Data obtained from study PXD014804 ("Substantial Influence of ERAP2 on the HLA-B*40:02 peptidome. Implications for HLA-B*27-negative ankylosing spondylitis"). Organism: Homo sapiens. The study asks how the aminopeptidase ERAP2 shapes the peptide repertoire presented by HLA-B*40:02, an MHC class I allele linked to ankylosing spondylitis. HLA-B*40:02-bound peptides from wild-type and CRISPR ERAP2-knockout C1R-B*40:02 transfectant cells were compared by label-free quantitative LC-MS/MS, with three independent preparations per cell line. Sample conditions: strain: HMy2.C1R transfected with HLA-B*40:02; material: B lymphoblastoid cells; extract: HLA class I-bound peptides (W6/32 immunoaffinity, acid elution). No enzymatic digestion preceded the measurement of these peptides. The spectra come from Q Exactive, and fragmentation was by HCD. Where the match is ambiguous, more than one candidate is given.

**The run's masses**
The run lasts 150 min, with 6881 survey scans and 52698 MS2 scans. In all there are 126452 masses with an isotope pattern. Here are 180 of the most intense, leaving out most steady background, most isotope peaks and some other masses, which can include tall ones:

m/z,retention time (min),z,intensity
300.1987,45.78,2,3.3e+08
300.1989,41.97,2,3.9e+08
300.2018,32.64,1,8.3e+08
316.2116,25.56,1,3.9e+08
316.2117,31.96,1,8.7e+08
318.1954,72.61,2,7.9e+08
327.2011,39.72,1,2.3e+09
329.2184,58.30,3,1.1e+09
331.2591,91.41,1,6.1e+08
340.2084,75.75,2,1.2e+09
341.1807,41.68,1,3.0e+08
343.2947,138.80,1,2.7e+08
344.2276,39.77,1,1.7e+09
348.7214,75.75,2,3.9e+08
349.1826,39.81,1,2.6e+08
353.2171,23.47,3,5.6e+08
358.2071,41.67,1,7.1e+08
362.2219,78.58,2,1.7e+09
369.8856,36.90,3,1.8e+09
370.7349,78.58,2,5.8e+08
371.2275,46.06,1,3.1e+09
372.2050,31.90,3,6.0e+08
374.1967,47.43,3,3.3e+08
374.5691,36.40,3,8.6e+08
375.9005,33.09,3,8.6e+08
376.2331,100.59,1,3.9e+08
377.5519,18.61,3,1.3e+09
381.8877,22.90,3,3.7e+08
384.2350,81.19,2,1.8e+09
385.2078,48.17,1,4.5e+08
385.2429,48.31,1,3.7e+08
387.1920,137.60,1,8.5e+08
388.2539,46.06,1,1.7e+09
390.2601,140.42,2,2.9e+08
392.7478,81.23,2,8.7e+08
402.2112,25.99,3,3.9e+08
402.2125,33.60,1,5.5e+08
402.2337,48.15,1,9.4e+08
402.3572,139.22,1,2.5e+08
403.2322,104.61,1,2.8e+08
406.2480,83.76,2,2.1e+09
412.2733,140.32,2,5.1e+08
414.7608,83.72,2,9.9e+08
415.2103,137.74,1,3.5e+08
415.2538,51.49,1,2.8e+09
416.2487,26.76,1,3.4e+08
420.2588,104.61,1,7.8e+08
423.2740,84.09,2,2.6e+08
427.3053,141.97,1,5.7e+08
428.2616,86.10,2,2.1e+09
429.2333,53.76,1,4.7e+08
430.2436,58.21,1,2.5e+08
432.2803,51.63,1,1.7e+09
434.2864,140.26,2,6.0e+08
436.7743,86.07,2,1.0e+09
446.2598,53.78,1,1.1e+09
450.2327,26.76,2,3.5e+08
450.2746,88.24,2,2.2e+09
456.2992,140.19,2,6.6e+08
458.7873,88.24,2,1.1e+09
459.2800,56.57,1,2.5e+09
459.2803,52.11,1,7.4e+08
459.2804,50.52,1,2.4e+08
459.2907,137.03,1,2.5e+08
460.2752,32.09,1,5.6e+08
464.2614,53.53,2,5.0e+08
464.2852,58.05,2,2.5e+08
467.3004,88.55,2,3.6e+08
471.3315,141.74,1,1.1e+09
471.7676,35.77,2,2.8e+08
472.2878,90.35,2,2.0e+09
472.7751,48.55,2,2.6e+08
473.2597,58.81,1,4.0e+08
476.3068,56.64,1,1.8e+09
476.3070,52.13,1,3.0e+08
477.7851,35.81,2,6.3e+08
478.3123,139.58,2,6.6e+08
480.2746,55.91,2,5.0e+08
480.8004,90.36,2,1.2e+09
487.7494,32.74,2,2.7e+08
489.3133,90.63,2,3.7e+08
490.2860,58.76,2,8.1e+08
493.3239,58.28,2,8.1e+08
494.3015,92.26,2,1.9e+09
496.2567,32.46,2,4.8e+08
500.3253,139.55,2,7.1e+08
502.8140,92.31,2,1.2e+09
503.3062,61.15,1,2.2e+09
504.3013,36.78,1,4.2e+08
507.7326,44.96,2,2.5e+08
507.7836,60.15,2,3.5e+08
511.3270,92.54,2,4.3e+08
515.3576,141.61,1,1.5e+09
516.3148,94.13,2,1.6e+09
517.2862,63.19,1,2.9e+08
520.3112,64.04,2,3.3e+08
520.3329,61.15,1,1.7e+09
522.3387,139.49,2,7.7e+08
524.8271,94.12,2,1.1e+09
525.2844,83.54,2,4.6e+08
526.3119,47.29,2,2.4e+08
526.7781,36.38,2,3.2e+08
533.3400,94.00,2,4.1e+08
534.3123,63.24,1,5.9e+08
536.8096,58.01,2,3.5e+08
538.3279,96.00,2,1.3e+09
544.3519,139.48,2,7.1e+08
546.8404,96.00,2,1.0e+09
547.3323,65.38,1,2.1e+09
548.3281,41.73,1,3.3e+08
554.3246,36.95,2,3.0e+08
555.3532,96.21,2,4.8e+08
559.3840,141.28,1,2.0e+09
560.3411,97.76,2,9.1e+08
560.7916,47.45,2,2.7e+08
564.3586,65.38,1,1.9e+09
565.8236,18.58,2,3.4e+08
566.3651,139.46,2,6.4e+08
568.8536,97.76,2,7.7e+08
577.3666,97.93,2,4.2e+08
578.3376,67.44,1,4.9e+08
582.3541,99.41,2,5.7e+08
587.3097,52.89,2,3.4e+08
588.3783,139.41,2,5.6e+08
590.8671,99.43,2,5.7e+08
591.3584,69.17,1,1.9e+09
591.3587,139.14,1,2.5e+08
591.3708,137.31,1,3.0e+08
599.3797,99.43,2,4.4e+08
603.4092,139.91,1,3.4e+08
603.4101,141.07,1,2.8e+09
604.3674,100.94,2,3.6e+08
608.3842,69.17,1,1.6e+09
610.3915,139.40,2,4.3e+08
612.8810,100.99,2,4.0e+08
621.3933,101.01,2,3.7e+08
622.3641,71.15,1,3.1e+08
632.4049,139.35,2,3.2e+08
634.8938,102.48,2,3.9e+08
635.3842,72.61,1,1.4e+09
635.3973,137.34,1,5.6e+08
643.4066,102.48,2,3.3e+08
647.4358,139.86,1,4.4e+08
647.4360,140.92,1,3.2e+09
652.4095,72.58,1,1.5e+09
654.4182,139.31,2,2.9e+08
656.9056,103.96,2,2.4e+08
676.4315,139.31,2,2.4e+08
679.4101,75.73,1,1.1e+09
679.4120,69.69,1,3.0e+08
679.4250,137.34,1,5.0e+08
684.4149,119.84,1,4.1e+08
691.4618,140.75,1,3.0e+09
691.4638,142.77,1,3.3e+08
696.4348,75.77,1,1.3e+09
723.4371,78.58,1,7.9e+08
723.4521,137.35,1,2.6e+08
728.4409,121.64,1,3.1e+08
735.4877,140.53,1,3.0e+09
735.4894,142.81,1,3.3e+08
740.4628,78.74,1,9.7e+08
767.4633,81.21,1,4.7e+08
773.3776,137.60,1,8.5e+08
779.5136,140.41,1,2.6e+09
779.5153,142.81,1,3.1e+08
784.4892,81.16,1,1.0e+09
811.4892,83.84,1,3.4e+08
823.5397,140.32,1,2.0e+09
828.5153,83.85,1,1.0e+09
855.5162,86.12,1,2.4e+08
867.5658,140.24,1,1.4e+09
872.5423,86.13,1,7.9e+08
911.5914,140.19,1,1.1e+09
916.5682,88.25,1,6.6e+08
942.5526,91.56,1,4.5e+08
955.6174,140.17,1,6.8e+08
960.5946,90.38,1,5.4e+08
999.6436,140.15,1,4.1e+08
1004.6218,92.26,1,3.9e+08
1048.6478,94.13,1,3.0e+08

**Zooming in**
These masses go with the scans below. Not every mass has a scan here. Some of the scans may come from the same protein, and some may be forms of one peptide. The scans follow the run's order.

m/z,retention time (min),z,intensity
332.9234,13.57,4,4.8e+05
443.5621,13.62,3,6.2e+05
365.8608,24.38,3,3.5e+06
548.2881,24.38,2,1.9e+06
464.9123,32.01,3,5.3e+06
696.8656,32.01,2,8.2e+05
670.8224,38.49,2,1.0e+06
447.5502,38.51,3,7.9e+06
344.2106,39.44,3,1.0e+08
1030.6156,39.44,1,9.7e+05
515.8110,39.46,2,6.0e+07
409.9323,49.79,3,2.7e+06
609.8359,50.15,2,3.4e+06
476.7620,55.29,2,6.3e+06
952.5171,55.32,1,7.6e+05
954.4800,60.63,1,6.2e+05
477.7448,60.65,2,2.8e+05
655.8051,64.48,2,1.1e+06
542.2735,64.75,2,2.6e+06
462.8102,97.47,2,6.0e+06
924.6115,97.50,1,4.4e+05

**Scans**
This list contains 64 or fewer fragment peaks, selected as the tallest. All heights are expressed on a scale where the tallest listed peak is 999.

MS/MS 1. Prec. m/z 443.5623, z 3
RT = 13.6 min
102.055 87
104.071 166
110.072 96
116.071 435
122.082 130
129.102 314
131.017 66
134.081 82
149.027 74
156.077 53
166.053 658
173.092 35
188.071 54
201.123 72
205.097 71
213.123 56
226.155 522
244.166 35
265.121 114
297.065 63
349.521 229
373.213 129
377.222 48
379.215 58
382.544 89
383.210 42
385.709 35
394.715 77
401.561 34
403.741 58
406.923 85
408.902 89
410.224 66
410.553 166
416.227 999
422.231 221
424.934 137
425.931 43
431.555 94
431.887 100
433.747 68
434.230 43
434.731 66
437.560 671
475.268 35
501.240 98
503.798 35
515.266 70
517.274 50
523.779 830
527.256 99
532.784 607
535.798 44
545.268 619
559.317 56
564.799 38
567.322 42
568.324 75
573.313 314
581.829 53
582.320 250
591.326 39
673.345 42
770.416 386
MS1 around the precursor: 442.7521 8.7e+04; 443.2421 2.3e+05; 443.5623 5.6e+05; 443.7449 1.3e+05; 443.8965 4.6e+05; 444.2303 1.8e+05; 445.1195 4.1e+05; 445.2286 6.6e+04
Potential peptides:
#1 EEKRLRHDVM(ox) | 0.90
Ions assigned: b8-18(2+) = 523.78 | precursor-18(3+) = 437.56 | y1 = 166.05 | b8(2+) = 532.78 | b9-18(2+) = 573.31 | b9(2+) = 582.32 | precursor-64(3+) = 422.23 | y2 = 265.12 | imm. H = 110.07 | a1 = 102.06 | y2-64 = 201.12 | y8(2+) = 535.80 | b7(2+) = 475.27 | y8-64(2+) = 503.80

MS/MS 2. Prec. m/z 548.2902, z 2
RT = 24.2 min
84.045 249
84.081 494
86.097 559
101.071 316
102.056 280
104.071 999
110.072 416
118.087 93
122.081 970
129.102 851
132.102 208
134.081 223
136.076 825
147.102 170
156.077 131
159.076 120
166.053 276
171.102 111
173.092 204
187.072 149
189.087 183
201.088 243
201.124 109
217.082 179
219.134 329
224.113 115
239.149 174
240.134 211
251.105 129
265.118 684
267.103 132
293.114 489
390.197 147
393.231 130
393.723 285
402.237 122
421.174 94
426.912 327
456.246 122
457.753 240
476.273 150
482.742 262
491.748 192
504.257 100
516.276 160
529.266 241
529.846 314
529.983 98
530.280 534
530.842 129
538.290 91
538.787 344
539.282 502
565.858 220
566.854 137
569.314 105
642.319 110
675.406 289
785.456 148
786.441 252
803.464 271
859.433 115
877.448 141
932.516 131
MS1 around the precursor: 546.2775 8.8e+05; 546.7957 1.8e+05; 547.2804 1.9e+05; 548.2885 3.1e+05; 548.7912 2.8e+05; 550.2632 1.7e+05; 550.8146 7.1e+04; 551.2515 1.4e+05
Potential peptides:
#1 YEQKAKESL | 0.99
Ions assigned: imm. Y = 136.08 | a2 = 265.12 | imm. L/I = 86.10 | y5-17 = 530.28 | precursor-18(2+) = 539.28 | imm. K-17 = 84.08 | b2 = 293.11 | y2 = 219.13 | imm. Q = 101.07 | y6 = 675.41 | y7-17(2+) = 393.72 | imm. E = 102.06 | y7 = 803.46 | b8(2+) = 482.74 | y7-17 = 786.44 | imm. E-18 = 84.05 | y8-18(2+) = 457.75 | y1 = 132.10 | int. ES-28 = 189.09 | int. ES = 217.08 | y4 = 476.27 | y7-18 = 785.46 | b7 = 877.45 | y8 = 932.52 | y7-18(2+) = 393.23 | y7(2+) = 402.24 | b7-18 = 859.43 | y2-18 = 201.12 | b3 = 421.17

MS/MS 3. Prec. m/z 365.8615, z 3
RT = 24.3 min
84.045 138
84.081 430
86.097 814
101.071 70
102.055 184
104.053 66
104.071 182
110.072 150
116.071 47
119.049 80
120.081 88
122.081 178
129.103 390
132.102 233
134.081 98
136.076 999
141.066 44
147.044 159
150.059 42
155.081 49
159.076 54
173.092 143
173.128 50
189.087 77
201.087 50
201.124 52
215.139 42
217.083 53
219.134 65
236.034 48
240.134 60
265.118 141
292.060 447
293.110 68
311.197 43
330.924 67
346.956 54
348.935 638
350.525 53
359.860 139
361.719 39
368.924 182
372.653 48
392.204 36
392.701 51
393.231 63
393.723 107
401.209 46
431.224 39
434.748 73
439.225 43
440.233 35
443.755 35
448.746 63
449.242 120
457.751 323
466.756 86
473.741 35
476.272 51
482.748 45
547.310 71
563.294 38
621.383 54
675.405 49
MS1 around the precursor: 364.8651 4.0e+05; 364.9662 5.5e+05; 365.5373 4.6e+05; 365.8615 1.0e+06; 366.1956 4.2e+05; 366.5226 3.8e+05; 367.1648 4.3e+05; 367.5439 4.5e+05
Same neutral mass as scan 2, in a different charge state and at about the same time. Shared peaks include that scan's y1, y2, y4 and y6.
Potential peptides:
#1 YEQKAKESL | 0.99
Ions assigned: imm. Y = 136.08 | imm. L/I = 86.10 | imm. K-17 = 84.08 | y8-18(2+) = 457.75 | y1 = 132.10 | imm. E = 102.06 | a2 = 265.12 | precursor-18(3+) = 359.86 | imm. E-18 = 84.05 | y7-17(2+) = 393.72 | y8(2+) = 466.76 | y5 = 547.31 | imm. Q = 101.07 | y2 = 219.13 | y7-18(2+) = 393.23 | y2-18 = 201.12 | y4 = 476.27 | y6 = 675.41 | b7(2+) = 439.23

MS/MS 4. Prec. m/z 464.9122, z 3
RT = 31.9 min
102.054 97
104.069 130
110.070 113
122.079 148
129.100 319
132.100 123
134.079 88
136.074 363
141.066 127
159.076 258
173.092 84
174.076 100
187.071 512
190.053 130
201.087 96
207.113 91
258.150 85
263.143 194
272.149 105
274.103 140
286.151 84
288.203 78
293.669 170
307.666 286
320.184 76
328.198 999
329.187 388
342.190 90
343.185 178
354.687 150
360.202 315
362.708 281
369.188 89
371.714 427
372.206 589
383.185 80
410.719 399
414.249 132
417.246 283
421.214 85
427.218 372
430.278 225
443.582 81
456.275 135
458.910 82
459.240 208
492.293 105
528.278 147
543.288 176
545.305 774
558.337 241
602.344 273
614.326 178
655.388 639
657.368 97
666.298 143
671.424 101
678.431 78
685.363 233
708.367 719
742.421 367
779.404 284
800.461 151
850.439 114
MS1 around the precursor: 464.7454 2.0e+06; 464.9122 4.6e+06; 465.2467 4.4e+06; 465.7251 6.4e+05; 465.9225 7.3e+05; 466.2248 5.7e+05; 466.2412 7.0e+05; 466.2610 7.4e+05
Potential peptides:
#1 REKEAAYQERL | 0.99
Ions assigned: y4 = 545.31 | y5 = 708.37 | imm. Y = 136.07 | b5(2+) = 307.67 | y6 = 779.40 | y3 = 417.25 | b6 = 685.36 | precursor-17(3+) = 459.24 | b4-18(2+) = 263.14 | b5 = 614.33 | b6(2+) = 343.19 | b4 = 543.29 | y5(2+) = 354.69 | y4-17 = 528.28 | b3 = 414.25 | y1 = 132.10 | y7 = 850.44 | b4(2+) = 272.15 | imm. E = 102.05 | a6 = 657.37 | b2 = 286.15 | precursor-18(3+) = 458.91 | y2 = 288.20
Likely co-fragmented peptide: GESPQARAL, charge 2, m/z 464.75; its peaks: b2 = 187.07 | b3 = 274.10 | y4 = 430.28 | y5 = 558.34 | y6 = 655.39 | y7 = 742.42

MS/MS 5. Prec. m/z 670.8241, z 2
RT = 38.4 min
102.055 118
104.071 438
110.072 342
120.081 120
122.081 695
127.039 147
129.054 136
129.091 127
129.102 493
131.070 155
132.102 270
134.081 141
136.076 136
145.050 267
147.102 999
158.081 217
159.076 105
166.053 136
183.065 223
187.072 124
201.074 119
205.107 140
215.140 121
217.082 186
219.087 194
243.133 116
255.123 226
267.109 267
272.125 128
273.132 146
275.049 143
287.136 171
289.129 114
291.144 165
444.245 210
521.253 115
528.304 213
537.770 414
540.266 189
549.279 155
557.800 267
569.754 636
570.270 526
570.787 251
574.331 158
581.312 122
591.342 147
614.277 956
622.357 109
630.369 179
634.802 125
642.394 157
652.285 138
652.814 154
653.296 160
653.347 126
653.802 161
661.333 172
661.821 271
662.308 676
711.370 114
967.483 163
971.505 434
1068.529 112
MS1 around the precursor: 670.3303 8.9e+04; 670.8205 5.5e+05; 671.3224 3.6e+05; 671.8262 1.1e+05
Potential peptides:
#1 HEWEERRDAL | 0.85
Ions assigned: precursor-17(2+) = 662.31 | b8(2+) = 569.75 | y8(2+) = 537.77 | imm. H = 110.07 | precursor-18(2+) = 661.82 | y1 = 132.10 | b2 = 267.11 | y5 = 630.37 | imm. E = 102.06

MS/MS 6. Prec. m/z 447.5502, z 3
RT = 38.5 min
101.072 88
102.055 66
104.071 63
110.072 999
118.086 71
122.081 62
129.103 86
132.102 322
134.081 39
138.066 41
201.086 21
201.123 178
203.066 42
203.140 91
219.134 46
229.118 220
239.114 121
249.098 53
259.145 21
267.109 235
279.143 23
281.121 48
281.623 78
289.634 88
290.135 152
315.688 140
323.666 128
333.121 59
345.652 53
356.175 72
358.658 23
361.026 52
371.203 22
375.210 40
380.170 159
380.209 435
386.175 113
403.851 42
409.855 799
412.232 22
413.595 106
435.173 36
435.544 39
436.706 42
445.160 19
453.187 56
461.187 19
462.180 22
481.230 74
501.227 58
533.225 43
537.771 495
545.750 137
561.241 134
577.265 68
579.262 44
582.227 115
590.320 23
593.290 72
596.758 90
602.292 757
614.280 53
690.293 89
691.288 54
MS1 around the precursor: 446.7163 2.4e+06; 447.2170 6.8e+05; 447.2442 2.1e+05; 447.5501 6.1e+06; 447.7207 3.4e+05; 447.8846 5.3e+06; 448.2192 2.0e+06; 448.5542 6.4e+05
The same neutral mass as scan 5, at another charge and at about the same time. Shared peaks include scan 5's b2, y1 and y8(2+).
Potential peptides:
#1 HEWEERRDAL | 0.99
Ions assigned: imm. H = 110.07 | y9(2+) = 602.29 | y8(2+) = 537.77 | y6(2+) = 380.21 | y1 = 132.10 | b2 = 267.11 | y5(2+) = 315.69 | b8-17(2+) = 561.24 | a2 = 239.11 | b4 = 582.23 | y2 = 203.14 | b9-17(2+) = 596.76 | y9-18(2+) = 593.29 | imm. E = 102.06 | b3 = 453.19 | b2-18 = 249.10 | y6-18(2+) = 371.20

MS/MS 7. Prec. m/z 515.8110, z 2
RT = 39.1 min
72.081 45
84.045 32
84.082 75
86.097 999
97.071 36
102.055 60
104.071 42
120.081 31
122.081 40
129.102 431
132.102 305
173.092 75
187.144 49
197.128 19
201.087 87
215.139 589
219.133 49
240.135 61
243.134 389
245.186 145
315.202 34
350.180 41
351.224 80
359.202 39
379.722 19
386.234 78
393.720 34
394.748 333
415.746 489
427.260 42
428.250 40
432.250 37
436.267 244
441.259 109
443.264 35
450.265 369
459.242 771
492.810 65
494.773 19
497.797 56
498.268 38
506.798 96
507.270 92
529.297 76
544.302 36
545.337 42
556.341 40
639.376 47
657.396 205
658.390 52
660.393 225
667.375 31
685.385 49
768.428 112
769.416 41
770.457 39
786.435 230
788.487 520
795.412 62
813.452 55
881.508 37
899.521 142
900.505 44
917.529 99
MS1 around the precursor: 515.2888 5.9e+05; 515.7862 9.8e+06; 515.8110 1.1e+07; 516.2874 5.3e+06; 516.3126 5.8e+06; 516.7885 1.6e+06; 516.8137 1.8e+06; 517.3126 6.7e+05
Potential peptides:
#1 LEKGKETLL | 0.99
Ions assigned: imm. L/I = 86.10 | a2 = 215.14 | y7 = 788.49 | b2 = 243.13 | b8(2+) = 450.27 | y7(2+) = 394.75 | y1 = 132.10 | b7 = 786.44 | y6 = 660.39 | a6 = 657.40 | y2 = 245.19 | b8 = 899.52 | b7-18 = 768.43 | b8-18(2+) = 441.26 | y8 = 917.53 | y7-17(2+) = 386.23 | imm. K-17 = 84.08 | imm. E = 102.06 | b6 = 685.39 | y8-17 = 900.51 | b7-17 = 769.42 | b5 = 556.34 | b4 = 428.25 | b8-18 = 881.51 | int. EKGK = 443.26 | b7(2+) = 393.72 | imm. E-18 = 84.05 | b6-18 = 667.38

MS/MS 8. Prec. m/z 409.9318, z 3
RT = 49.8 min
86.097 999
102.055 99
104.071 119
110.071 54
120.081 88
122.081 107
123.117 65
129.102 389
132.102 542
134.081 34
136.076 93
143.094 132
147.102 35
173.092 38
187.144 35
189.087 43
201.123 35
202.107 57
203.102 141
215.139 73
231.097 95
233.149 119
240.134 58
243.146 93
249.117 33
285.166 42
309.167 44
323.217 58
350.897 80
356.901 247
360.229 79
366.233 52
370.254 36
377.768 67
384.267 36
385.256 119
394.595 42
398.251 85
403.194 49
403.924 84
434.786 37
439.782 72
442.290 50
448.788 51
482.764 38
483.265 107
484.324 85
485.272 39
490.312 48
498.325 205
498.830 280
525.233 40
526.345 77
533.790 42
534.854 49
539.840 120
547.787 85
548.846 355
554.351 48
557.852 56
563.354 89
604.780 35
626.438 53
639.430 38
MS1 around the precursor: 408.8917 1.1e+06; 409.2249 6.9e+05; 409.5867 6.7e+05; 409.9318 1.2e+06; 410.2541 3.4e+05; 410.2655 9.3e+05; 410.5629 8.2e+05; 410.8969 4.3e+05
Potential peptides:
#1 RQLKIKEVTL | 0.98
Ions assigned: imm. L/I = 86.10 | y1 = 132.10 | b9(2+) = 548.85 | b8(2+) = 498.33 | b9-18(2+) = 539.84 | y2 = 233.15 | imm. E = 102.06 | b3 = 398.25 | precursor-18(3+) = 403.92 | b4 = 526.35 | y2-18 = 215.14 | b7-18(2+) = 439.78 | b7(2+) = 448.79 | b2 = 285.17 | b5 = 639.43 | a3 = 370.25 | b6(2+) = 384.27 | int. VT = 201.12 | b2-18(2+) = 134.08

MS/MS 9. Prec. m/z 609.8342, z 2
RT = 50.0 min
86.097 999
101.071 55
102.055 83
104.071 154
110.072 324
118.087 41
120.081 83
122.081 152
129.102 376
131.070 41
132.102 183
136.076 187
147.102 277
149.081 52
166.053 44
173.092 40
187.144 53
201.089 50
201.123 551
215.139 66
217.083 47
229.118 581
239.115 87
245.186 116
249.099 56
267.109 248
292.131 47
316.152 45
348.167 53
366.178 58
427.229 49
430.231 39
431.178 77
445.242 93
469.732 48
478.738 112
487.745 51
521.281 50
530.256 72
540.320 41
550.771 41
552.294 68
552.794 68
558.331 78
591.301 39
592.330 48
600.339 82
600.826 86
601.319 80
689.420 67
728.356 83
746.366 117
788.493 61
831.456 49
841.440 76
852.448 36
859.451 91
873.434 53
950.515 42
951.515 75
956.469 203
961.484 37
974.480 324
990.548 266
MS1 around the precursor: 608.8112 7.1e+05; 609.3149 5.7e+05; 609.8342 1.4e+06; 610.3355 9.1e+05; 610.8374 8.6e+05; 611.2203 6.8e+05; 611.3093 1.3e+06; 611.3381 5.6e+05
Potential peptides:
#1 VESDVKSQTIL | 0.99
Ions assigned: imm. L/I = 86.10 | b2 = 229.12 | a2 = 201.12 | b9 = 974.48 | y9 = 990.55 | b9-18 = 956.47 | y1 = 132.10 | y2 = 245.19 | b9-18(2+) = 478.74 | int. KSQT = 445.24 | precursor-18(2+) = 600.83 | imm. E = 102.06 | precursor-17(2+) = 601.32 | b4 = 431.18 | y6 = 689.42 | int. TI = 215.14 | y7 = 788.49 | imm. Q = 101.07 | b8 = 873.43 | int. TI-28 = 187.14 | b9(2+) = 487.75 | int. ES = 217.08 | b3 = 316.15 | int. SDVK = 430.23

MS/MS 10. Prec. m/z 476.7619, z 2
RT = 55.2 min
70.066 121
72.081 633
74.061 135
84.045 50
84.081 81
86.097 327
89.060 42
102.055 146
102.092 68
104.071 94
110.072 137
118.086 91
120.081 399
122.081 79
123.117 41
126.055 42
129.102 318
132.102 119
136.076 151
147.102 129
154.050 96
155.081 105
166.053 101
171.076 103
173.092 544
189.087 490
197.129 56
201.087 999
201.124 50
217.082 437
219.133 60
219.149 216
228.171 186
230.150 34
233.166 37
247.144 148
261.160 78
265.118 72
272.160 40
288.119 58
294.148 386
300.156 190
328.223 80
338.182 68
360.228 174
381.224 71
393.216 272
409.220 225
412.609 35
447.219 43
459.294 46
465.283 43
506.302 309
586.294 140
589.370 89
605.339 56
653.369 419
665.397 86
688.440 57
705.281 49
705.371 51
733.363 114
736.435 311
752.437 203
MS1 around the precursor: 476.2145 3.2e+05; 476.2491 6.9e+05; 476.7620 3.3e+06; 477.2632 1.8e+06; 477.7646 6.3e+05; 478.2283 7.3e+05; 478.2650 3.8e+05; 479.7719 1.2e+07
Potential peptides:
#1 AEVFIVKM(ox) | 0.99
Ions assigned: b2 = 201.09 | imm. V = 72.08 | a2 = 173.09 | y5 = 653.37 | imm. F = 120.08 | y2 = 294.15 | imm. L/I = 86.10 | y4 = 506.30 | y3 = 393.22 | int. VF-28 = 219.15 | y6 = 752.44 | b3 = 300.16 | int. VK = 228.17 | int. VFI = 360.23 | int. VF = 247.14 | imm. E = 102.06 | y1 = 166.05 | y5-64 = 589.37 | imm. K-17 = 84.08 | int. FI = 261.16 | y6-64 = 688.44 | imm. E-18 = 84.05 | int. VFIV = 459.29 | b4 = 447.22 | a3 = 272.16 | int. FI-28 = 233.17 | y2-64 = 230.15

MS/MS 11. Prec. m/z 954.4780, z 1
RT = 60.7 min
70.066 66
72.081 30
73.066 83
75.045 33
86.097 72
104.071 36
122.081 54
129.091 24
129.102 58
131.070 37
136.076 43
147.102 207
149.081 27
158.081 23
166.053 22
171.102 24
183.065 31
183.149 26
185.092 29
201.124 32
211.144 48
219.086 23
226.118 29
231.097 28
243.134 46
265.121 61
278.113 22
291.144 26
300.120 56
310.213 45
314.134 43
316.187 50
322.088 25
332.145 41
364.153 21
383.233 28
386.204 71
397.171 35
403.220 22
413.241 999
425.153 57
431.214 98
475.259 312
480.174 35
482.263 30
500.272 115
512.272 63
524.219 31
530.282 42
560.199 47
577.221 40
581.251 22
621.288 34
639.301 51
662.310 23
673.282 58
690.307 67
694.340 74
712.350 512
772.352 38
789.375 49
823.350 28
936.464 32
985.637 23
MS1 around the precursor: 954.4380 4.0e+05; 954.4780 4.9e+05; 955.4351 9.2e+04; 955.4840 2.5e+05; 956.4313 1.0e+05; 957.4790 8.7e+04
Potential peptides:
#1 IEPDSPPSL | 0.99
Ions assigned: y4 = 413.24 | y7 = 712.35 | y5 = 500.27 | y7-18 = 694.34 | imm. L/I = 86.10 | imm. P = 70.07 | int. PDS = 300.12 | b6 = 639.30 | y3 = 316.19 | b2 = 243.13 | int. PDSP = 397.17 | b6-18 = 621.29 | precursor-18 = 936.46 | y2-18 = 201.12 | y5-18 = 482.26 | int. SP = 185.09

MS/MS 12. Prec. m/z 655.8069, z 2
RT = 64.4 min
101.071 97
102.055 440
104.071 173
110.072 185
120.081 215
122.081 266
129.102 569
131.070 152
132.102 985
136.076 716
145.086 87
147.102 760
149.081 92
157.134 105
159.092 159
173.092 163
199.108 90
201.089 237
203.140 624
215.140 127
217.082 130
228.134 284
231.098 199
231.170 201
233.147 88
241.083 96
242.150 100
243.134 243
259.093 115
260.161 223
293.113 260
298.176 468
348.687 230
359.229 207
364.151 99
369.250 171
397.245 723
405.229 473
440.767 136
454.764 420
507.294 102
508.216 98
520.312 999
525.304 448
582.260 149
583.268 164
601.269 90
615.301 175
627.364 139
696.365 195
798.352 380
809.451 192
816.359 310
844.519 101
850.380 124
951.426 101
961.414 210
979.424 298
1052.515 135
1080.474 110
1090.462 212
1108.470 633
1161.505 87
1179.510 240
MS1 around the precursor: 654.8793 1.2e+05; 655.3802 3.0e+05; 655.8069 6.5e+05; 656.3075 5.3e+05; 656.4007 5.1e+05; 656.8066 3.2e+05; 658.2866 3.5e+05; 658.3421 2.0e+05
Potential peptides:
#1 EEWRSQYEAL | 0.99
Ions assigned: y1 = 132.10 | imm. Y = 136.08 | b8 = 1108.47 | y2 = 203.14 | a1 = 102.06 | b6-18 = 798.35 | b6 = 816.36 | b7 = 979.42 | b9 = 1179.51 | b8-18 = 1090.46 | b7-18 = 961.41 | a2 = 231.10 | b4-18 = 583.27 | imm. W = 159.09 | y8 = 1052.52 | b2 = 259.09 | a8 = 1080.47 | int. YEA = 364.15 | imm. Q = 101.07 | b2-18 = 241.08 | b4 = 601.27 | b9-18 = 1161.51

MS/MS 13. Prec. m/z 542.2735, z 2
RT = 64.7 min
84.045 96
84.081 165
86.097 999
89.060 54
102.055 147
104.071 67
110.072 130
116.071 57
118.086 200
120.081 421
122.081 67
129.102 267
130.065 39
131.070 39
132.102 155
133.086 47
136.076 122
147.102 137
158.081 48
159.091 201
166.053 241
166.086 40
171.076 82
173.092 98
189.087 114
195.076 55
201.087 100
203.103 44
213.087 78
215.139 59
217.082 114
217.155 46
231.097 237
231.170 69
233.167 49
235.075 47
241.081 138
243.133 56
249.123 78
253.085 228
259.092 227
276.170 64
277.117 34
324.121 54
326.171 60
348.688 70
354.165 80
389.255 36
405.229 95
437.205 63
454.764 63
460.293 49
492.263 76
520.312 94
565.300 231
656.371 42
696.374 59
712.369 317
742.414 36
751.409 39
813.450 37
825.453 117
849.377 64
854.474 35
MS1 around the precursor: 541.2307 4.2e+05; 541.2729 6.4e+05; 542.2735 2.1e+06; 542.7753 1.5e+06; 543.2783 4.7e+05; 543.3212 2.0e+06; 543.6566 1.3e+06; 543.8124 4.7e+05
Potential peptides:
#1 EEIFKIASM(ox) | 0.99
Ions assigned: imm. L/I = 86.10 | imm. F = 120.08 | y6 = 712.37 | y1 = 166.05 | a2 = 231.10 | y5 = 565.30 | y2 = 253.09 | b2 = 259.09 | imm. K-17 = 84.08 | a1 = 102.06 | b2-18 = 241.08 | y7 = 825.45 | y2-64 = 189.09 | imm. E-18 = 84.05 | b3-18 = 354.17 | int. FK = 276.17 | y4 = 437.21 | int. EI-28 = 215.14 | int. EI = 243.13 | y3 = 324.12 | int. FKIA = 460.29 | y2-18 = 235.08 | b7-18 = 813.45 | int. IFK = 389.26 | b6-18 = 742.41

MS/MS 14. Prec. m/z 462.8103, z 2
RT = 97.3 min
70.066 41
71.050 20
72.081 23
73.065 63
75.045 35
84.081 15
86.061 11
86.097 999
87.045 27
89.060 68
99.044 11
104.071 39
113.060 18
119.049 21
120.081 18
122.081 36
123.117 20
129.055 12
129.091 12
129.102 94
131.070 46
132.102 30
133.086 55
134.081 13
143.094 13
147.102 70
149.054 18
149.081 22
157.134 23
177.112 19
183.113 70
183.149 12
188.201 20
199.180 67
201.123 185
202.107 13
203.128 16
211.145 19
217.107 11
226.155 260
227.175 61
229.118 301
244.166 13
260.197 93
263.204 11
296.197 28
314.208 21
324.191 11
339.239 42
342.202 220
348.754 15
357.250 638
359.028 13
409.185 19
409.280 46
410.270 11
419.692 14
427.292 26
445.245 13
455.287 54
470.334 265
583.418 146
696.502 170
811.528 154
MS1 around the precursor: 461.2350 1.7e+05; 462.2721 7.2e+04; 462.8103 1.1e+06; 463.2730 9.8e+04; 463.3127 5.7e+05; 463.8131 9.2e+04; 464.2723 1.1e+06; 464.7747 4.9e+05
Potential peptides:
#1 LDLLLPKL | 0.99
Ions assigned: imm. L/I = 86.10 | y3 = 357.25 | b2 = 229.12 | y4 = 470.33 | int. PK = 226.16 | b3 = 342.20 | a2 = 201.12 | y6 = 696.50 | y7 = 811.53 | y5 = 583.42 | y2 = 260.20 | int. LL-28 = 199.18 | int. LL = 227.18 | b4 = 455.29 | y3-18 = 339.24 | imm. P = 70.07 | y1 = 132.10 | a4 = 427.29 | a3 = 314.21 | int. LP = 211.15 | imm. K-17 = 84.08 | y6(2+) = 348.75 | int. LP-28 = 183.15 | b3-18 = 324.19

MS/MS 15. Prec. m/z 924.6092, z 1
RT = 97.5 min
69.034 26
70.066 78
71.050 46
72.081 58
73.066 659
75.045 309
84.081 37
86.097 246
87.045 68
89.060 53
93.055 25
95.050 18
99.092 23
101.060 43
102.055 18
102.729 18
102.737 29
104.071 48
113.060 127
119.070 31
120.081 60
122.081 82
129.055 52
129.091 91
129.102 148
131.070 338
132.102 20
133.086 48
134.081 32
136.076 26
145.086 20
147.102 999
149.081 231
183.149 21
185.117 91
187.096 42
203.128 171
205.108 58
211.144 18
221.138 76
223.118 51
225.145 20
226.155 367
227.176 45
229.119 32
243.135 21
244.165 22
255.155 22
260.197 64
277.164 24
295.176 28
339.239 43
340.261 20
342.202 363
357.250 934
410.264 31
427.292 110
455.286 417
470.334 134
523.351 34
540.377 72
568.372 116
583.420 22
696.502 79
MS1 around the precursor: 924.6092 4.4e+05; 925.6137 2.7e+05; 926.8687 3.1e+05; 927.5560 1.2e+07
Same neutral mass as scan 14, at another charge and at about the same time. The peaks in common include that scan's b3, b4, y1, y2, y3, y4, y5 and y6.
Potential peptides:
#1 LDLLLPKL | 0.99
Ions assigned: y3 = 357.25 | b4 = 455.29 | b3 = 342.20 | imm. L/I = 86.10 | y4 = 470.33 | b5 = 568.37 | a4 = 427.29 | y6 = 696.50 | imm. P = 70.07 | a5 = 540.38 | y2 = 260.20 | y3-18 = 339.24 | imm. K-17 = 84.08 | b2 = 229.12 | y5 = 583.42 | y1 = 132.10 | int. LLL = 340.26

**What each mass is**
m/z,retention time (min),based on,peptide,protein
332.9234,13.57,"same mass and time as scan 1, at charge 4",EEKRLRHDVM(ox),ADSL
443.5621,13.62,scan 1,EEKRLRHDVM(ox),ADSL
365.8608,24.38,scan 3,YEQKAKESL,TRAF3IP3
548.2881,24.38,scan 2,YEQKAKESL,TRAF3IP3
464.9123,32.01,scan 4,REKEAAYQERL,RBM25
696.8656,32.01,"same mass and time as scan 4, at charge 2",REKEAAYQERL,RBM25
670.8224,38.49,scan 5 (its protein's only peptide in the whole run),HEWEERRDAL,ZC3H7A (rests on one peptide)
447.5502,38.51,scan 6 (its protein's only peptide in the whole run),HEWEERRDAL,ZC3H7A (rests on one peptide)
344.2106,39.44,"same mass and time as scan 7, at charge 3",LEKGKETLL,HLA-E
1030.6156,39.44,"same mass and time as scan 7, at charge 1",LEKGKETLL,HLA-E
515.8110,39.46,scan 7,LEKGKETLL,HLA-E
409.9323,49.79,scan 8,RQLKIKEVTL,CDC6
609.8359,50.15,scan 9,VESDVKSQTIL,CDC6
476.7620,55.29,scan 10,AEVFIVKM(ox),RBM25
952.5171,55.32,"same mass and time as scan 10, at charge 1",AEVFIVKM(ox),RBM25
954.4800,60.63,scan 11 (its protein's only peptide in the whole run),IEPDSPPSL,AASDH (rests on one peptide)
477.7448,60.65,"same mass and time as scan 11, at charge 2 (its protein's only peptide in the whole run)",IEPDSPPSL,AASDH (rests on one peptide)
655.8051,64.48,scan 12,EEWRSQYEAL,TRAF3IP3
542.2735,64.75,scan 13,EEIFKIASM(ox),VPS16
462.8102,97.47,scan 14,LDLLLPKL,ADSL
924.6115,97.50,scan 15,LDLLLPKL,ADSL

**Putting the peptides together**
- Scans 1, 14 and 15: 2 peptides of Adenylosuccinate lyase (ADSL, P30566). These scans cover residues 80-89 and 128-135 of its 484 residues.
- Scans 2, 3 and 12: 2 peptides of TRAF3-interacting JNK-activating modulator (TRAF3IP3, Q9Y228). These scans cover residues 279-287 and 316-325 of its 551 residues.
- Scans 4 and 10: 2 peptides of RNA-binding protein 25 (RBM25, P49756). These scans cover residues 451-461 and 819-826 of its 843 residues.
- Scans 8 and 9: 2 peptides of Cell division control protein 6 homolog (CDC6, Q99741). These scans cover residues 401-411 and 473-482 of its 560 residues.